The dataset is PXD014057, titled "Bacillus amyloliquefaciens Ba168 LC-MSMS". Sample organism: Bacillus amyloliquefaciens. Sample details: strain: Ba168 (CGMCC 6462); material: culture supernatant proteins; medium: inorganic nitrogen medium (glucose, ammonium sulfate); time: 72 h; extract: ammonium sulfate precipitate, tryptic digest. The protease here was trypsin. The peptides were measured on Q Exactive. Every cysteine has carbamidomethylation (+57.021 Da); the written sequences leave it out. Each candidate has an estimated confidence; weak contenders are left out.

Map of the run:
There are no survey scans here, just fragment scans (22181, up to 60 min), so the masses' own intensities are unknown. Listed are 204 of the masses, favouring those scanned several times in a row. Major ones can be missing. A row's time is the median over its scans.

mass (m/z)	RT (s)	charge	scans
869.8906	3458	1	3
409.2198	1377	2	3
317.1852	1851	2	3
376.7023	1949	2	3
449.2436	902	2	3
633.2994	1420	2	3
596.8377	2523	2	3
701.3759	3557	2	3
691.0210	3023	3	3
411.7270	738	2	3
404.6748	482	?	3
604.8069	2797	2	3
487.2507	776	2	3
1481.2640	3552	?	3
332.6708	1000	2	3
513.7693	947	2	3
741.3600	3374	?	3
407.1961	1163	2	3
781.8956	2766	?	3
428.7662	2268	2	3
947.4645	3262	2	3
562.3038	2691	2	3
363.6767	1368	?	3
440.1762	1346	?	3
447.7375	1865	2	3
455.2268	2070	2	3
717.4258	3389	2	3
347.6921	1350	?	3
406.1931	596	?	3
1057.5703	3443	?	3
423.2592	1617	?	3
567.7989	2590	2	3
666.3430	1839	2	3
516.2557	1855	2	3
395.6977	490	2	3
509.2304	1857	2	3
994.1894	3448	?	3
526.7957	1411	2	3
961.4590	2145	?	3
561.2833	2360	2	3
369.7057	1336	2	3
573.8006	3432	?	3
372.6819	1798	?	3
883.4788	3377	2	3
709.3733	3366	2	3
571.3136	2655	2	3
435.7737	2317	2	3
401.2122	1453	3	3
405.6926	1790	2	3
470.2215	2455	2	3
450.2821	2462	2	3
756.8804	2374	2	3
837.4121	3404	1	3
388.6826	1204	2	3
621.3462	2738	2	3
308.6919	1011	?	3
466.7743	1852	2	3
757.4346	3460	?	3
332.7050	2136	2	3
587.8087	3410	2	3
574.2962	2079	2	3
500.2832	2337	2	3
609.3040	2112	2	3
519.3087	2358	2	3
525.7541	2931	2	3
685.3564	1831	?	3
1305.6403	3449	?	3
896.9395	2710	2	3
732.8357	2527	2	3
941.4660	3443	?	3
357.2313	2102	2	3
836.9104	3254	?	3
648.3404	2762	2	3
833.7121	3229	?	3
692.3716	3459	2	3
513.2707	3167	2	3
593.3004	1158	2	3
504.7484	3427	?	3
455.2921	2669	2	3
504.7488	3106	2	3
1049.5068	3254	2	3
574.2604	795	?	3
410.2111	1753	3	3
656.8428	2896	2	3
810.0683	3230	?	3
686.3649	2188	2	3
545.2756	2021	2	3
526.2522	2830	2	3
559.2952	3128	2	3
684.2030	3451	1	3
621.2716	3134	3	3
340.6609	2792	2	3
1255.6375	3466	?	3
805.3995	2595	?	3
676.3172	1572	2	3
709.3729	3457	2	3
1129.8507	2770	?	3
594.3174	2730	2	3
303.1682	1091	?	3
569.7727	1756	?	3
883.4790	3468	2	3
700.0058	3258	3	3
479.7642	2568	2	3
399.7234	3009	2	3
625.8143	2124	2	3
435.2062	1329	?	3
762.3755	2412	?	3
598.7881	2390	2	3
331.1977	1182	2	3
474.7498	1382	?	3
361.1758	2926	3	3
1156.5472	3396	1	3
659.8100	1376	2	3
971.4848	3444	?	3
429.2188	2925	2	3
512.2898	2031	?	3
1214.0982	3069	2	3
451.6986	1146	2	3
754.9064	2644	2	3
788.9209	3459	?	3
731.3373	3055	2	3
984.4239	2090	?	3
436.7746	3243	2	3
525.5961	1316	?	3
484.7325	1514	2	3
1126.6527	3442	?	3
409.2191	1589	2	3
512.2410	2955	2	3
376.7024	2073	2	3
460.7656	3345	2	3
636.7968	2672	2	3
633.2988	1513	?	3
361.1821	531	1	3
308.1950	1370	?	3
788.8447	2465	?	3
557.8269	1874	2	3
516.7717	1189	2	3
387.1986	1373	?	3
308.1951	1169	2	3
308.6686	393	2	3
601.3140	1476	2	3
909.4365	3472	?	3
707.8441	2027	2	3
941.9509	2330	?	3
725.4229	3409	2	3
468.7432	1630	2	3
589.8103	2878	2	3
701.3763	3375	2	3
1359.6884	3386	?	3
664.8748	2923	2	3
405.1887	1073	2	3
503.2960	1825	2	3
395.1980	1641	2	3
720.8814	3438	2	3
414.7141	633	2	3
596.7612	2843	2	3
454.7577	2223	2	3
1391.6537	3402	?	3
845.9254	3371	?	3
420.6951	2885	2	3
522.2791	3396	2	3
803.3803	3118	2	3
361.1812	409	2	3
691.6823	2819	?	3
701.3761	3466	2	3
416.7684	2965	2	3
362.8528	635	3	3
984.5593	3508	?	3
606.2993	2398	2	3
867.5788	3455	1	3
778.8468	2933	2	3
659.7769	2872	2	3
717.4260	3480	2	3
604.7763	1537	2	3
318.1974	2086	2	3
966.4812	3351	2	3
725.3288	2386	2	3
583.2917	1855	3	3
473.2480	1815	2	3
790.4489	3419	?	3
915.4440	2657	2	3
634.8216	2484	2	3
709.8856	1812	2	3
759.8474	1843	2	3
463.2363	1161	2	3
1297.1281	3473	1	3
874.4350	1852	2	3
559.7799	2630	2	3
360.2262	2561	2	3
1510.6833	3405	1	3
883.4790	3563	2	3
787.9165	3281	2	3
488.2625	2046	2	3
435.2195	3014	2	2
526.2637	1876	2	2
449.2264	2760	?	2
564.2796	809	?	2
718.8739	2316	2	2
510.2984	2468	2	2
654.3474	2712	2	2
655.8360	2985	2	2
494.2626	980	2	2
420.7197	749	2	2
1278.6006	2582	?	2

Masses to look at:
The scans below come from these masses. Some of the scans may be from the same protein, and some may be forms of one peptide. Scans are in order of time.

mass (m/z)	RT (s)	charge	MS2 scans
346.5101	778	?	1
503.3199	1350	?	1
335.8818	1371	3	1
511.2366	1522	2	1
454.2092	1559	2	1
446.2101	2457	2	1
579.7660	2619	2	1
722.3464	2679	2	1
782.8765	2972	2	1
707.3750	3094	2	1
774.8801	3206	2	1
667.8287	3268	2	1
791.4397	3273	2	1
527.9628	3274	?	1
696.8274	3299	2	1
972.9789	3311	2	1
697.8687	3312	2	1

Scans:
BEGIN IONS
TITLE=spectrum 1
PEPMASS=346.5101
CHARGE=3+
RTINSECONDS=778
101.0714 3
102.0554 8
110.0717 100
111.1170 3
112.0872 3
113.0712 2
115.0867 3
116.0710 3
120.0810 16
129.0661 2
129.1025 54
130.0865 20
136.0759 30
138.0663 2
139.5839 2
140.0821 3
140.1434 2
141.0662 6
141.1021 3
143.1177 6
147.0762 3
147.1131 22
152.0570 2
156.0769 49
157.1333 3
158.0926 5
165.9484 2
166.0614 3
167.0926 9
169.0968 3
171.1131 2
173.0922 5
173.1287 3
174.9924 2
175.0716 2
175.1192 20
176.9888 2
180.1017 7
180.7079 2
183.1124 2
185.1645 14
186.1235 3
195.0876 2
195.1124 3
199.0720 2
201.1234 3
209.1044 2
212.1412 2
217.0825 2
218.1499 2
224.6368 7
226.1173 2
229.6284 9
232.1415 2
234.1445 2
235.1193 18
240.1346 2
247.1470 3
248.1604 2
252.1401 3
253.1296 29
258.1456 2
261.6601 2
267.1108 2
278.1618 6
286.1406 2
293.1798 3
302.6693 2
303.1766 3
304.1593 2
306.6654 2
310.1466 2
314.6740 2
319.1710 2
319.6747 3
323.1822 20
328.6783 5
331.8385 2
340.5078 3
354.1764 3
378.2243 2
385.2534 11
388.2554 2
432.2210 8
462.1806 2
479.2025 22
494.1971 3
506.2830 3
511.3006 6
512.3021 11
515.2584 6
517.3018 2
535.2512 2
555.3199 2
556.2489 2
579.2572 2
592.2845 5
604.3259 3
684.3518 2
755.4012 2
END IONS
Fragment assignments: none
Candidate sequences: no peptide assigned

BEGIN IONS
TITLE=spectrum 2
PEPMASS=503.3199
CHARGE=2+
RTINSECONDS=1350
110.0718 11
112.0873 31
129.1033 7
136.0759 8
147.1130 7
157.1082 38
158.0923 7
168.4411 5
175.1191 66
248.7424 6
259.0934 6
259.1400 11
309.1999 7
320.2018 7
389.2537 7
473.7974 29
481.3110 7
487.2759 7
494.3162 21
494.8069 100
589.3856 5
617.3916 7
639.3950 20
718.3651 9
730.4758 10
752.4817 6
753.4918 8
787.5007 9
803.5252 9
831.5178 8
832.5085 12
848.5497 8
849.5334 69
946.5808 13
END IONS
Fragment assignments: {"175.1191": "y(1) +R", "389.2537": "y(3) +LT", "639.3950": "y(5) +HI", "320.2018": "y(5)(2+)", "752.4817": "y(6) +L", "849.5334": "y(7) +P", "617.3916": "b(5)", "309.1999": "b(5)(2+)", "730.4758": "b(6) +L", "831.5178": "b(7) +T", "157.1082": "y(1)-18", "158.0923": "y(1)-17", "259.1400": "y(2)-17", "832.5085": "y(7)-17", "487.2759": "b(4)-17", "803.5252": "a(7)", "494.3162": "parent-18(2+)", "494.8069": "parent-17(2+)", "110.0718": "Imm-H", "112.0873": "Imm-R-17"}
Candidate sequences:
- RPLHILTR (very strong, 99%)

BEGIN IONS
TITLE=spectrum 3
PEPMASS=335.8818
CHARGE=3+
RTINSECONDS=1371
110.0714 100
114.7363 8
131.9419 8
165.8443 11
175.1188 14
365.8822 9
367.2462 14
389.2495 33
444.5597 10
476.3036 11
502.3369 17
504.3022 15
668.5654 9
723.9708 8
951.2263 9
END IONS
Fragment assignments: {"175.1188": "y(1) +R", "389.2495": "y(3) +LT", "502.3369": "y(4) +I", "367.2462": "b(3) +RPL", "504.3022": "b(4) +H", "110.0714": "Imm-H"}
Candidate sequences:
- RPLHILTR (very strong, 99%)

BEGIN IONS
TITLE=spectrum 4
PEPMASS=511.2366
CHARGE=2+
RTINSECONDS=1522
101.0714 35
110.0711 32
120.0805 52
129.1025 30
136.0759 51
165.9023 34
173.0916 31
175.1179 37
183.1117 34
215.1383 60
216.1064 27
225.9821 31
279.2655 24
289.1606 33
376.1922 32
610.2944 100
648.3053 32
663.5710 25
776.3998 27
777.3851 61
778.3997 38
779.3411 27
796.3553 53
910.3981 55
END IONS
Fragment assignments: none
Candidate sequences: unidentified

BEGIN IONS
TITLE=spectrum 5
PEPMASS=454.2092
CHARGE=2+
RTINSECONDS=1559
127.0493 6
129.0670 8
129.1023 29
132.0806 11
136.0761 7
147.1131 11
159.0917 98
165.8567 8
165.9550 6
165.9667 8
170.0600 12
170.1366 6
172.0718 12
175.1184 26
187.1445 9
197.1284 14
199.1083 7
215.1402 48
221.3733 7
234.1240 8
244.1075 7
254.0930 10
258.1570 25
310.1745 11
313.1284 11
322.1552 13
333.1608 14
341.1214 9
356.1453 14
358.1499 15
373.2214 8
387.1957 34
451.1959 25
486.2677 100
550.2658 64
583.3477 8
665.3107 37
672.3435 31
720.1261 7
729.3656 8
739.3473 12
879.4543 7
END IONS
Fragment assignments: {"175.1184": "y(1) +R", "322.1552": "y(2) +M[Oxidation]", "451.1959": "y(3) +E", "550.2658": "y(4) +V", "172.0718": "b(2) +NG", "358.1499": "b(3) +W", "258.1570": "y(2)-64", "387.1957": "y(3)-64", "486.2677": "y(4)-64", "672.3435": "y(5)-64", "729.3656": "y(6)-64", "341.1214": "b(3)-17", "159.0917": "Imm-W"}
Candidate sequences:
- NGWVEM[Oxidation]R (very strong, 98%)

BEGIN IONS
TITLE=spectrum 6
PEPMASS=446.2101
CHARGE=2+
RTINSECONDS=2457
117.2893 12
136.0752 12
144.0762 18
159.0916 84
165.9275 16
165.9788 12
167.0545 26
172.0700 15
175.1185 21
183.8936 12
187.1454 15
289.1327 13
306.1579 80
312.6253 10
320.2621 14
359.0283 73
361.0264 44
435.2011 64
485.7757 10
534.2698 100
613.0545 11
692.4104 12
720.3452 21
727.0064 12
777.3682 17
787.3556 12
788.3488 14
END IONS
Relative to scan 5, the neutral mass is about 16.00 Da lighter. Shared peaks include scan 5's b(2) and y(1). Moved by the same mass: scan 5's y(2) to 306.1579, y(3) to 435.2011, y(4) to 534.2698.
Fragment assignments: {"175.1185": "y(1) +R", "306.1579": "y(2) +M", "435.2011": "y(3) +E", "534.2698": "y(4) +V", "720.3452": "y(5) +W", "777.3682": "y(6) +G", "172.0700": "b(2) +NG", "289.1327": "y(2)-17", "144.0762": "a(2)", "159.0916": "Imm-W"}
Candidate sequences:
- NGWVEMR (very strong, 99%)

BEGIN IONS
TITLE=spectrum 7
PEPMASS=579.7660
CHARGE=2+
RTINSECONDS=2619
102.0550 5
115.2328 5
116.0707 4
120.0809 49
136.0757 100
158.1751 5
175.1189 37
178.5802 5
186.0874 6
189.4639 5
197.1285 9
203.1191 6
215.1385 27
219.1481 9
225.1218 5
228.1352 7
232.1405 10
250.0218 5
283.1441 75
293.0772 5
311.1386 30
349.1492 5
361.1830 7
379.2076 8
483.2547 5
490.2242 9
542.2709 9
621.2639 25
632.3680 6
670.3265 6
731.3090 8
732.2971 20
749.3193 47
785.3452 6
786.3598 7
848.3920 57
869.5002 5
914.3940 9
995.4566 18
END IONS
Fragment assignments: {"175.1189": "y(1) +R", "361.1830": "y(3) +AD", "490.2242": "y(4) +E", "621.2639": "y(5) +M", "749.3193": "y(6) +Q", "848.3920": "y(7) +V", "995.4566": "y(8) +F", "311.1386": "b(2) +YF", "731.3090": "y(6)-18", "732.2971": "y(6)-17", "283.1441": "a(2)", "228.1352": "VQ internal", "102.0550": "Imm-E", "120.0809": "Imm-F", "136.0757": "Imm-Y"}
Candidate sequences:
- YFVQMEADR (very strong, 99%)
Probably co-isolated: ELEDQYFGR [z=2] - y(2) 232.1405, y(3) 379.2076, y(4) 542.2709, y(5) 670.3265, y(7) 914.3940

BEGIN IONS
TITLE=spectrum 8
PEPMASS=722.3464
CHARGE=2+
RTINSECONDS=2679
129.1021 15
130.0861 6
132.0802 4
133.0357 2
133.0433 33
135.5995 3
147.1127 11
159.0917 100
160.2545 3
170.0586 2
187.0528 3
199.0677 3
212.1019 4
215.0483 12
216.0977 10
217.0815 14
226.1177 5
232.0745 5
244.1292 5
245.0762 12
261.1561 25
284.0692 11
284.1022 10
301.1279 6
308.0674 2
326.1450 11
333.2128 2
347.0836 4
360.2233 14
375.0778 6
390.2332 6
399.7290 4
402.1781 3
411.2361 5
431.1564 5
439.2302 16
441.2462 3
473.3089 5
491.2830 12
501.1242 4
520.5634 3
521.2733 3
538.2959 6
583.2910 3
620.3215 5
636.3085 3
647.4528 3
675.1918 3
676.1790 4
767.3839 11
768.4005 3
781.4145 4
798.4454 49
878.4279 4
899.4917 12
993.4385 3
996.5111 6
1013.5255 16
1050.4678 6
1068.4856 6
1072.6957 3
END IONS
Fragment assignments: {"147.1127": "y(1) +K", "261.1561": "y(2) +N", "360.2233": "y(3) +V", "473.3089": "y(4) +I", "798.4454": "y(7) +PNN", "399.7290": "y(7)(2+)", "899.4917": "y(8) +T", "1013.5255": "y(9) +N", "245.0762": "b(2) +DE", "431.1564": "b(3) +W", "129.1021": "y(1)-18", "130.0861": "y(1)-17", "244.1292": "y(2)-17", "781.4145": "y(7)-17", "441.2462": "y(8)-18(2+)", "996.5111": "y(9)-17", "217.0815": "a(2)", "212.1019": "PN internal", "216.0977": "NT internal", "301.1279": "WN internal", "326.1450": "PNN internal", "402.1781": "WNT internal", "439.2302": "PNNI internal", "538.2959": "PNNIV internal", "159.0917": "Imm-W"}
Candidate sequences:
- DEWNTPNNIVNK (very strong, 99%)

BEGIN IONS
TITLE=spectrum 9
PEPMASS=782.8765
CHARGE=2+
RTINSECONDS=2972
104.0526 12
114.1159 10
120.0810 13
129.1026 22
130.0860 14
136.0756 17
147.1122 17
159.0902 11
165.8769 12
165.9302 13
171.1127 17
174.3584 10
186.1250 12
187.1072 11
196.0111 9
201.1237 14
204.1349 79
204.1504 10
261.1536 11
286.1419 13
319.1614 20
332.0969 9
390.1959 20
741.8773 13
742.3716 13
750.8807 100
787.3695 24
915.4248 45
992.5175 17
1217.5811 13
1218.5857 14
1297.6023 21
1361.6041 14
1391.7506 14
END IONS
Fragment assignments: {"147.1122": "y(1) +K", "204.1349": "y(2) +G", "319.1614": "y(3) +D", "390.1959": "y(4) +A", "787.3695": "b(6)", "915.4248": "b(7) +Q", "1361.6041": "b(11)", "129.1026": "y(1)-18", "130.0860": "y(1)-17", "187.1072": "y(2)-17", "104.0526": "Imm-M"}
Candidate sequences:
- RECEVLQM[Oxidation]LADGK (very strong, 99%)

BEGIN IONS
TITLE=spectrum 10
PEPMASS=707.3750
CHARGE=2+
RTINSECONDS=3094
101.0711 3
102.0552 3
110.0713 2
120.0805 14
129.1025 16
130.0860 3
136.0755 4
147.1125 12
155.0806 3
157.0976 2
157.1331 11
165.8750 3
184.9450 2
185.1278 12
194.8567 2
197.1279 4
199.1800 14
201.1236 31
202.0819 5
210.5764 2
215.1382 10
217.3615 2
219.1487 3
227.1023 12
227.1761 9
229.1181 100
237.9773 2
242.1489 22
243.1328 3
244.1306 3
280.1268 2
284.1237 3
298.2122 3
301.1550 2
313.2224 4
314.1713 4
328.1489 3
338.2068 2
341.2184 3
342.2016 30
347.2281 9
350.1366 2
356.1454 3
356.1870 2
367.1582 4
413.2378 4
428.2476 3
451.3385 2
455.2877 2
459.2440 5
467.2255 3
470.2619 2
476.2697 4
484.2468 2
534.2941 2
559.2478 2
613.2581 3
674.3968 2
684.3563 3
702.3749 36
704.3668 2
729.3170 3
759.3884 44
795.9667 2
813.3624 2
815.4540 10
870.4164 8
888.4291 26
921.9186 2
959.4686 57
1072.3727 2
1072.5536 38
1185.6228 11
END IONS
Fragment assignments: {"147.1125": "y(1) +K", "347.2281": "y(3) +SL", "476.2697": "y(4) +E", "702.3749": "y(6) +PE", "759.3884": "y(7) +G", "888.4291": "y(8) +E", "959.4686": "y(9) +A", "1072.5536": "y(10) +L", "1185.6228": "y(11) +I", "229.1181": "b(2) +VE", "342.2016": "b(3) +I", "455.2877": "b(4) +L", "129.1025": "y(1)-18", "130.0860": "y(1)-17", "459.2440": "y(4)-17", "684.3563": "y(6)-18", "870.4164": "y(8)-18", "201.1236": "a(2)", "155.0806": "GP internal", "157.1331": "LA-28 internal", "185.1278": "LA internal", "199.1800": "IL-28 internal", "215.1382": "EI-28 internal", "227.1023": "PE internal", "227.1761": "IL internal", "243.1328": "EI internal", "284.1237": "EGP internal", "298.2122": "ILA internal", "314.1713": "LAE internal", "356.1454": "PEE internal", "102.0552": "Imm-E"}
Candidate sequences:
- VEILAEGPEESLK (very strong, 99%)

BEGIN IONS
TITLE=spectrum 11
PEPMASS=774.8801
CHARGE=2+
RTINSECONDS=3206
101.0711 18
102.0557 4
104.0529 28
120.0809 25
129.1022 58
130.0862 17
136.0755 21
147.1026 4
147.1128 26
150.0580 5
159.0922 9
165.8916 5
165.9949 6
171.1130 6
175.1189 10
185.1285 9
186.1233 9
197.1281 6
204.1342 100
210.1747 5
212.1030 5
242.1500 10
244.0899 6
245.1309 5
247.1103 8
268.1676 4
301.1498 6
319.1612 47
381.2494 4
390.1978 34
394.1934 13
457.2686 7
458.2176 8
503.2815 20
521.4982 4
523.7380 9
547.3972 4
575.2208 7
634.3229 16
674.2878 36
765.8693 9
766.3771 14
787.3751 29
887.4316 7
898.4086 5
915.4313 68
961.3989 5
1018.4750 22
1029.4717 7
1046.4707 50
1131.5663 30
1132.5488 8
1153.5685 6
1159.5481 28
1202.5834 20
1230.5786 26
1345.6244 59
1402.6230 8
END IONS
Against scan 9, this peptide measures about 15.99 Da lighter. Shared peaks include that scan's b(6), b(7), y(1), y(2), y(3) and y(4). Moved by the same mass: scan 9's b(11) to 1345.6244.
Fragment assignments: {"147.1128": "y(1) +K", "204.1342": "y(2) +G", "319.1612": "y(3) +D", "390.1978": "y(4) +A", "503.2815": "y(5) +L", "634.3229": "y(6) +M", "575.2208": "b(4)", "674.2878": "b(5) +V", "787.3751": "b(6) +L", "394.1934": "b(6)(2+)", "915.4313": "b(7) +Q", "458.2176": "b(7)(2+)", "1046.4707": "b(8) +M", "523.7380": "b(8)(2+)", "1159.5481": "b(9) +L", "1230.5786": "b(10) +A", "1345.6244": "b(11) +D", "1402.6230": "b(12) +G", "129.1022": "y(1)-18", "130.0862": "y(1)-17", "186.1233": "y(2)-18", "301.1498": "y(3)-18", "898.4086": "b(7)-17", "887.4316": "a(7)", "1018.4750": "a(8)", "1131.5663": "a(9)", "765.8693": "parent-18(2+)", "766.3771": "parent-17(2+)", "185.1285": "LA internal", "242.1500": "LQ internal", "244.0899": "ADG internal", "245.1309": "ML internal", "101.0711": "Imm-Q", "102.0557": "Imm-E", "104.0529": "Imm-M"}
Candidate sequences:
- RECEVLQMLADGK (very strong, 99%)

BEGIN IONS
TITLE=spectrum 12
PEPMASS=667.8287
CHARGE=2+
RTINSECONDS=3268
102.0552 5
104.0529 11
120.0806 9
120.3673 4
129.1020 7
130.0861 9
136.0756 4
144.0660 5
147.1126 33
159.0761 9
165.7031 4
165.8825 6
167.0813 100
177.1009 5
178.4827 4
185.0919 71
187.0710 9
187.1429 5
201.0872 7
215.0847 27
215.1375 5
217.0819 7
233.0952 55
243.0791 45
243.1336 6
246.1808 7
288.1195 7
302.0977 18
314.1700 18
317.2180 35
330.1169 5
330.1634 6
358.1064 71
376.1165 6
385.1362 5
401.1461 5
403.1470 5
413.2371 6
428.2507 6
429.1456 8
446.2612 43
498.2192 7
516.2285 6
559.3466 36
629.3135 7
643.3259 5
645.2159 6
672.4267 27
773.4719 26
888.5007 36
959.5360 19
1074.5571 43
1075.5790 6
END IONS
Fragment assignments: {"147.1126": "y(1) +K", "246.1808": "y(2) +V", "317.2180": "y(3) +A", "446.2612": "y(4) +E", "559.3466": "y(5) +I", "672.4267": "y(6) +L", "773.4719": "y(7) +T", "888.5007": "y(8) +D", "959.5360": "y(9) +A", "1074.5571": "y(10) +D", "376.1165": "b(3) +EMD", "129.1020": "y(1)-18", "130.0861": "y(1)-17", "428.2507": "y(4)-18", "243.0791": "b(2)-18", "358.1064": "b(3)-18", "429.1456": "b(4)-18", "645.2159": "b(6)-18", "102.0552": "a(1)", "233.0952": "a(2)", "159.0761": "DA-28 internal", "187.0710": "DA internal", "187.1429": "TL-28 internal", "201.0872": "EA internal", "215.1375": "TL internal", "217.0819": "DT internal", "243.1336": "IE internal", "288.1195": "ADT internal", "302.0977": "DAD internal", "314.1700": "IEA internal", "330.1634": "DTL internal", "403.1470": "DADT internal", "413.2371": "IEAV internal", "104.0529": "Imm-M"}
Candidate sequences:
- EMDADTLIEAVK (very strong, 99%)

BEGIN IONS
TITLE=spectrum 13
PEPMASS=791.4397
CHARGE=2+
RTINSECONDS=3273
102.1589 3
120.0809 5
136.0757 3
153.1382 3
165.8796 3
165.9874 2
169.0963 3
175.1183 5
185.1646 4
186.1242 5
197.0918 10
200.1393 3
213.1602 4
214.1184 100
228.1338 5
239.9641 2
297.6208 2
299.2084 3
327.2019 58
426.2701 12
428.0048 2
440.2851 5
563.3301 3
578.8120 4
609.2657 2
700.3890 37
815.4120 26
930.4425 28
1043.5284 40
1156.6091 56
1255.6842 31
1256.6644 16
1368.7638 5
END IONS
Fragment assignments: {"175.1183": "y(1) +R", "563.3301": "y(4) +QLF", "700.3890": "y(5) +H", "815.4120": "y(6) +D", "930.4425": "y(7) +D", "1043.5284": "y(8) +I", "1156.6091": "y(9) +I", "578.8120": "y(9)(2+)", "1255.6842": "y(10) +V", "1368.7638": "y(11) +I", "214.1184": "b(2) +VN", "327.2019": "b(3) +I", "426.2701": "b(4) +V", "197.0918": "b(2)-17", "186.1242": "a(2)", "299.2084": "a(3)", "185.1646": "IV-28 internal", "200.1393": "NI-28 internal", "213.1602": "IV internal", "228.1338": "NI internal", "440.2851": "NIVI internal", "120.0809": "Imm-F"}
Candidate sequences:
- VNIVIIDDHQLFR (very strong, 99%)

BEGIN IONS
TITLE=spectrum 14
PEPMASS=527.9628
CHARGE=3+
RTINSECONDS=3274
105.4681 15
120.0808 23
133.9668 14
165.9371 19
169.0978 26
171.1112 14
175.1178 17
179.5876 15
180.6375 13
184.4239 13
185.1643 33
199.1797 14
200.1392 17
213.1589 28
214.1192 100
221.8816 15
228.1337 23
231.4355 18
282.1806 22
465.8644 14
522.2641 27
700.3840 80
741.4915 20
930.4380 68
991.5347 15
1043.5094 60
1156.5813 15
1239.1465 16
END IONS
The same neutral mass as scan 13, in a different charge state and at about the same time. Recurring here: that scan's b(2), y(1), y(5) and y(7).
Fragment assignments: {"175.1178": "y(1) +R", "700.3840": "y(5)", "930.4380": "y(7) +DD", "522.2641": "y(8)(2+) +I", "214.1192": "b(2) +VN", "185.1643": "IV-28 internal", "200.1392": "NI-28 internal", "213.1589": "IV internal", "228.1337": "NI internal", "120.0808": "Imm-F"}
Candidate sequences:
- VNIVIIDDHQLFR (strong, 90%)

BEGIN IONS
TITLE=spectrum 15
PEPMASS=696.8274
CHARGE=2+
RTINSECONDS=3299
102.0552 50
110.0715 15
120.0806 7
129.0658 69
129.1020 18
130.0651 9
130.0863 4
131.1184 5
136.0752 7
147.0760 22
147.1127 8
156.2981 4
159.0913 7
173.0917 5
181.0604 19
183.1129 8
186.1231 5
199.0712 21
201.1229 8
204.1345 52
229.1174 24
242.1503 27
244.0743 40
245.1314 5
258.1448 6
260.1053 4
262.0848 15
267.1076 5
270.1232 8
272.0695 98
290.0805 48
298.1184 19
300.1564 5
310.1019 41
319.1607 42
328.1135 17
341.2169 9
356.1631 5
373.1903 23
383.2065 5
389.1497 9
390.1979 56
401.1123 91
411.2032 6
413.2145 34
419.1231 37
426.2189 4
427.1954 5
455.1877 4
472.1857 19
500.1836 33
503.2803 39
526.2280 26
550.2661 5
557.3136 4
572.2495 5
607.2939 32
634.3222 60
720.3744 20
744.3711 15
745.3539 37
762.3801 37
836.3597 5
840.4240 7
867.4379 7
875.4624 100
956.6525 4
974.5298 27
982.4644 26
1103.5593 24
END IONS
Compared with scan 11, the neutral mass is about 156.11 Da lighter. Shared peaks include scan 11's y(1), y(2), y(3), y(4), y(5) and y(6). Moved by the same mass: that scan's b(4) to 419.1231 (b(3) here).
Fragment assignments: {"147.1127": "y(1) +K", "204.1345": "y(2) +G", "319.1607": "y(3) +D", "390.1979": "y(4) +A", "503.2803": "y(5) +L", "634.3222": "y(6) +M", "762.3801": "y(7) +Q", "875.4624": "y(8) +L", "974.5298": "y(9) +V", "290.0805": "b(2) +EC", "419.1231": "b(3) +E", "129.1020": "y(1)-18", "130.0863": "y(1)-17", "186.1231": "y(2)-18", "744.3711": "y(7)-18", "745.3539": "y(7)-17", "272.0695": "b(2)-18", "401.1123": "b(3)-18", "500.1836": "b(4)-18", "102.0552": "a(1)", "262.0848": "a(2)", "201.1229": "EV-28 internal", "229.1174": "EV internal", "242.1503": "LQ internal", "245.1314": "ML internal", "260.1053": "QM internal", "300.1564": "LAD internal", "341.2169": "VLQ internal", "373.1903": "LQM internal", "389.1497": "CEV internal"}
Candidate sequences:
- ECEVLQMLADGK (very strong, 99%)

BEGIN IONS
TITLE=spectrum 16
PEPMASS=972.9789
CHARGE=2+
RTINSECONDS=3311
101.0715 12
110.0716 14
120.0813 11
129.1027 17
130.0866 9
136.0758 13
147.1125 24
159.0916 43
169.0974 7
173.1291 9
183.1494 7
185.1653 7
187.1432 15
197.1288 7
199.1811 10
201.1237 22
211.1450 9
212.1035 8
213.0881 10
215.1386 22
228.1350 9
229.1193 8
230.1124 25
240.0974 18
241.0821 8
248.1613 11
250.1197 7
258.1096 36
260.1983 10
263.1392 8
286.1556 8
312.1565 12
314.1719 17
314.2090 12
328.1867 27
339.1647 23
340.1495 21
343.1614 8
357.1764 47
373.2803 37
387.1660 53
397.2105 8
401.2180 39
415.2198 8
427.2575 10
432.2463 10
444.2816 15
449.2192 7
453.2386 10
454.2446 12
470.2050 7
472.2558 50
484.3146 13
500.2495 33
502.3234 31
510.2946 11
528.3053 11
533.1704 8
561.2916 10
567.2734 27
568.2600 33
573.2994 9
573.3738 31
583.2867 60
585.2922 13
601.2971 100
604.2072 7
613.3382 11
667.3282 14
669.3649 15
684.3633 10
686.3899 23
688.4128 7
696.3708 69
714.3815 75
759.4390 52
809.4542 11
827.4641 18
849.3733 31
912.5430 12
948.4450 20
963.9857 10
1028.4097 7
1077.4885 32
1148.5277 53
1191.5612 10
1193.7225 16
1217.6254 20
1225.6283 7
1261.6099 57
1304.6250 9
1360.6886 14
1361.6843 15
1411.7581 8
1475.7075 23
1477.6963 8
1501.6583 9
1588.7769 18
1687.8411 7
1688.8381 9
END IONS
Fragment assignments: {"147.1125": "y(1) +K", "432.2463": "y(4) +DAV", "561.2916": "y(5) +E", "849.3733": "y(7) +CQ", "948.4450": "y(8) +V", "1077.4885": "y(9) +E", "1148.5277": "y(10) +A", "1261.6099": "y(11) +L", "1360.6886": "y(12) +V", "1475.7075": "y(13) +D", "1588.7769": "y(14) +L", "1687.8411": "y(15) +V", "258.1096": "b(2) +QE", "357.1764": "b(3) +V", "585.2922": "b(5) +LD", "684.3633": "b(6) +V", "129.1027": "y(1)-18", "130.0866": "y(1)-17", "415.2198": "y(4)-17", "240.0974": "b(2)-18", "241.0821": "b(2)-17", "339.1647": "b(3)-18", "340.1495": "b(3)-17", "453.2386": "b(4)-17", "567.2734": "b(5)-18", "568.2600": "b(5)-17", "667.3282": "b(6)-17", "101.0715": "a(1)", "230.1124": "a(2)", "963.9857": "parent-18(2+)", "314.1719": "LAE internal", "328.1867": "VLD internal", "427.2575": "VLDV internal", "533.1704": "CQED internal", "1361.6843": "y(12) iso1", "1688.8381": "y(15) iso1"}
Candidate sequences:
- QEVLDVLAEVCQEDAVK (very strong, 99%)

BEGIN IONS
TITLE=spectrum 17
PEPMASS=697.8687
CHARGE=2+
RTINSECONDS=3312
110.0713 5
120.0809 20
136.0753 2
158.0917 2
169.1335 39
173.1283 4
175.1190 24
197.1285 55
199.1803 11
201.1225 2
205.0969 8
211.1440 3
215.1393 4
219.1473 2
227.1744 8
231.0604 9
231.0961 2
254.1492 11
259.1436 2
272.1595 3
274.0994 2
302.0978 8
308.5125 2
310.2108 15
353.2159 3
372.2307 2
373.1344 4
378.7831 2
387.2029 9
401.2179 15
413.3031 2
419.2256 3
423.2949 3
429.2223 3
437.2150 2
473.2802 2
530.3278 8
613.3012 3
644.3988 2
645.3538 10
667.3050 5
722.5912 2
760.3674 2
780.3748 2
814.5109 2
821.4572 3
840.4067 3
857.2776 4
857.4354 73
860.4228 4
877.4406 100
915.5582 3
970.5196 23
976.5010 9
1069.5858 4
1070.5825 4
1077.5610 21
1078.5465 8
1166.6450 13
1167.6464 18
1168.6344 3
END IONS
Fragment assignments: {"175.1190": "y(1) +R", "437.2150": "y(3) +FD", "667.3050": "y(5) +TE", "780.3748": "y(6) +I", "877.4406": "y(7) +P", "976.5010": "y(8) +V", "1077.5610": "y(9) +T", "205.0969": "b(2) +FG", "419.2256": "b(4) +IT", "158.0917": "y(1)-17", "860.4228": "y(7)-17", "401.2179": "b(4)-18", "254.1492": "GIT-18 internal", "272.1595": "GIT internal", "310.2108": "VPI internal", "120.0809": "Imm-F"}
Candidate sequences:
- FGITVPITEFDR (very strong, 99%)

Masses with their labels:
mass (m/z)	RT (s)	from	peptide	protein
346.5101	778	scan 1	unlabelled	-
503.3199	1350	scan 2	RPLHILTR	degU
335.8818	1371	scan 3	RPLHILTR	degU
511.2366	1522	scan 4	unlabelled	-
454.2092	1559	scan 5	NGWVEM[Oxidation]R	degU
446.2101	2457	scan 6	NGWVEMR	degU
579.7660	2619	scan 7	YFVQMEADR	acylphosphatase (A0AAP7N5U7)
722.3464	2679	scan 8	DEWNTPNNIVNK	dltC
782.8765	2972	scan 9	RECEVLQM[Oxidation]LADGK	degU
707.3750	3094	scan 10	VEILAEGPEESLK	acylphosphatase (A0AAP7N5U7)
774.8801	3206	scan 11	RECEVLQMLADGK	degU
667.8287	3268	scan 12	EMDADTLIEAVK	degU
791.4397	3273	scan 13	VNIVIIDDHQLFR	degU
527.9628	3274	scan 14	VNIVIIDDHQLFR	degU
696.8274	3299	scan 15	ECEVLQMLADGK	degU
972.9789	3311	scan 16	QEVLDVLAEVCQEDAVK	dltC
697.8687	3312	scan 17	FGITVPITEFDR	dltC

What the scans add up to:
- Scans 2, 3, 5, 6, 9, 11, 12, 13, 14 and 15: 6 peptides of DNA-binding response regulator (degU, A3KLC2). These scans cover residues 4-16, 107-118, 161-181 and 223-229 of its 229 residues.
- Scans 7 and 10: 2 peptides of acylphosphatase (BKP66_18235, A0AAP7N5U7). These scans cover residues 19-27 and 42-54 of its 90 residues.
- Scans 8, 16 and 17: 3 peptides of D-alanyl carrier protein (dltC, A0A9Q3QI95). These scans cover residues 5-21 and 50-73 of its 78 residues.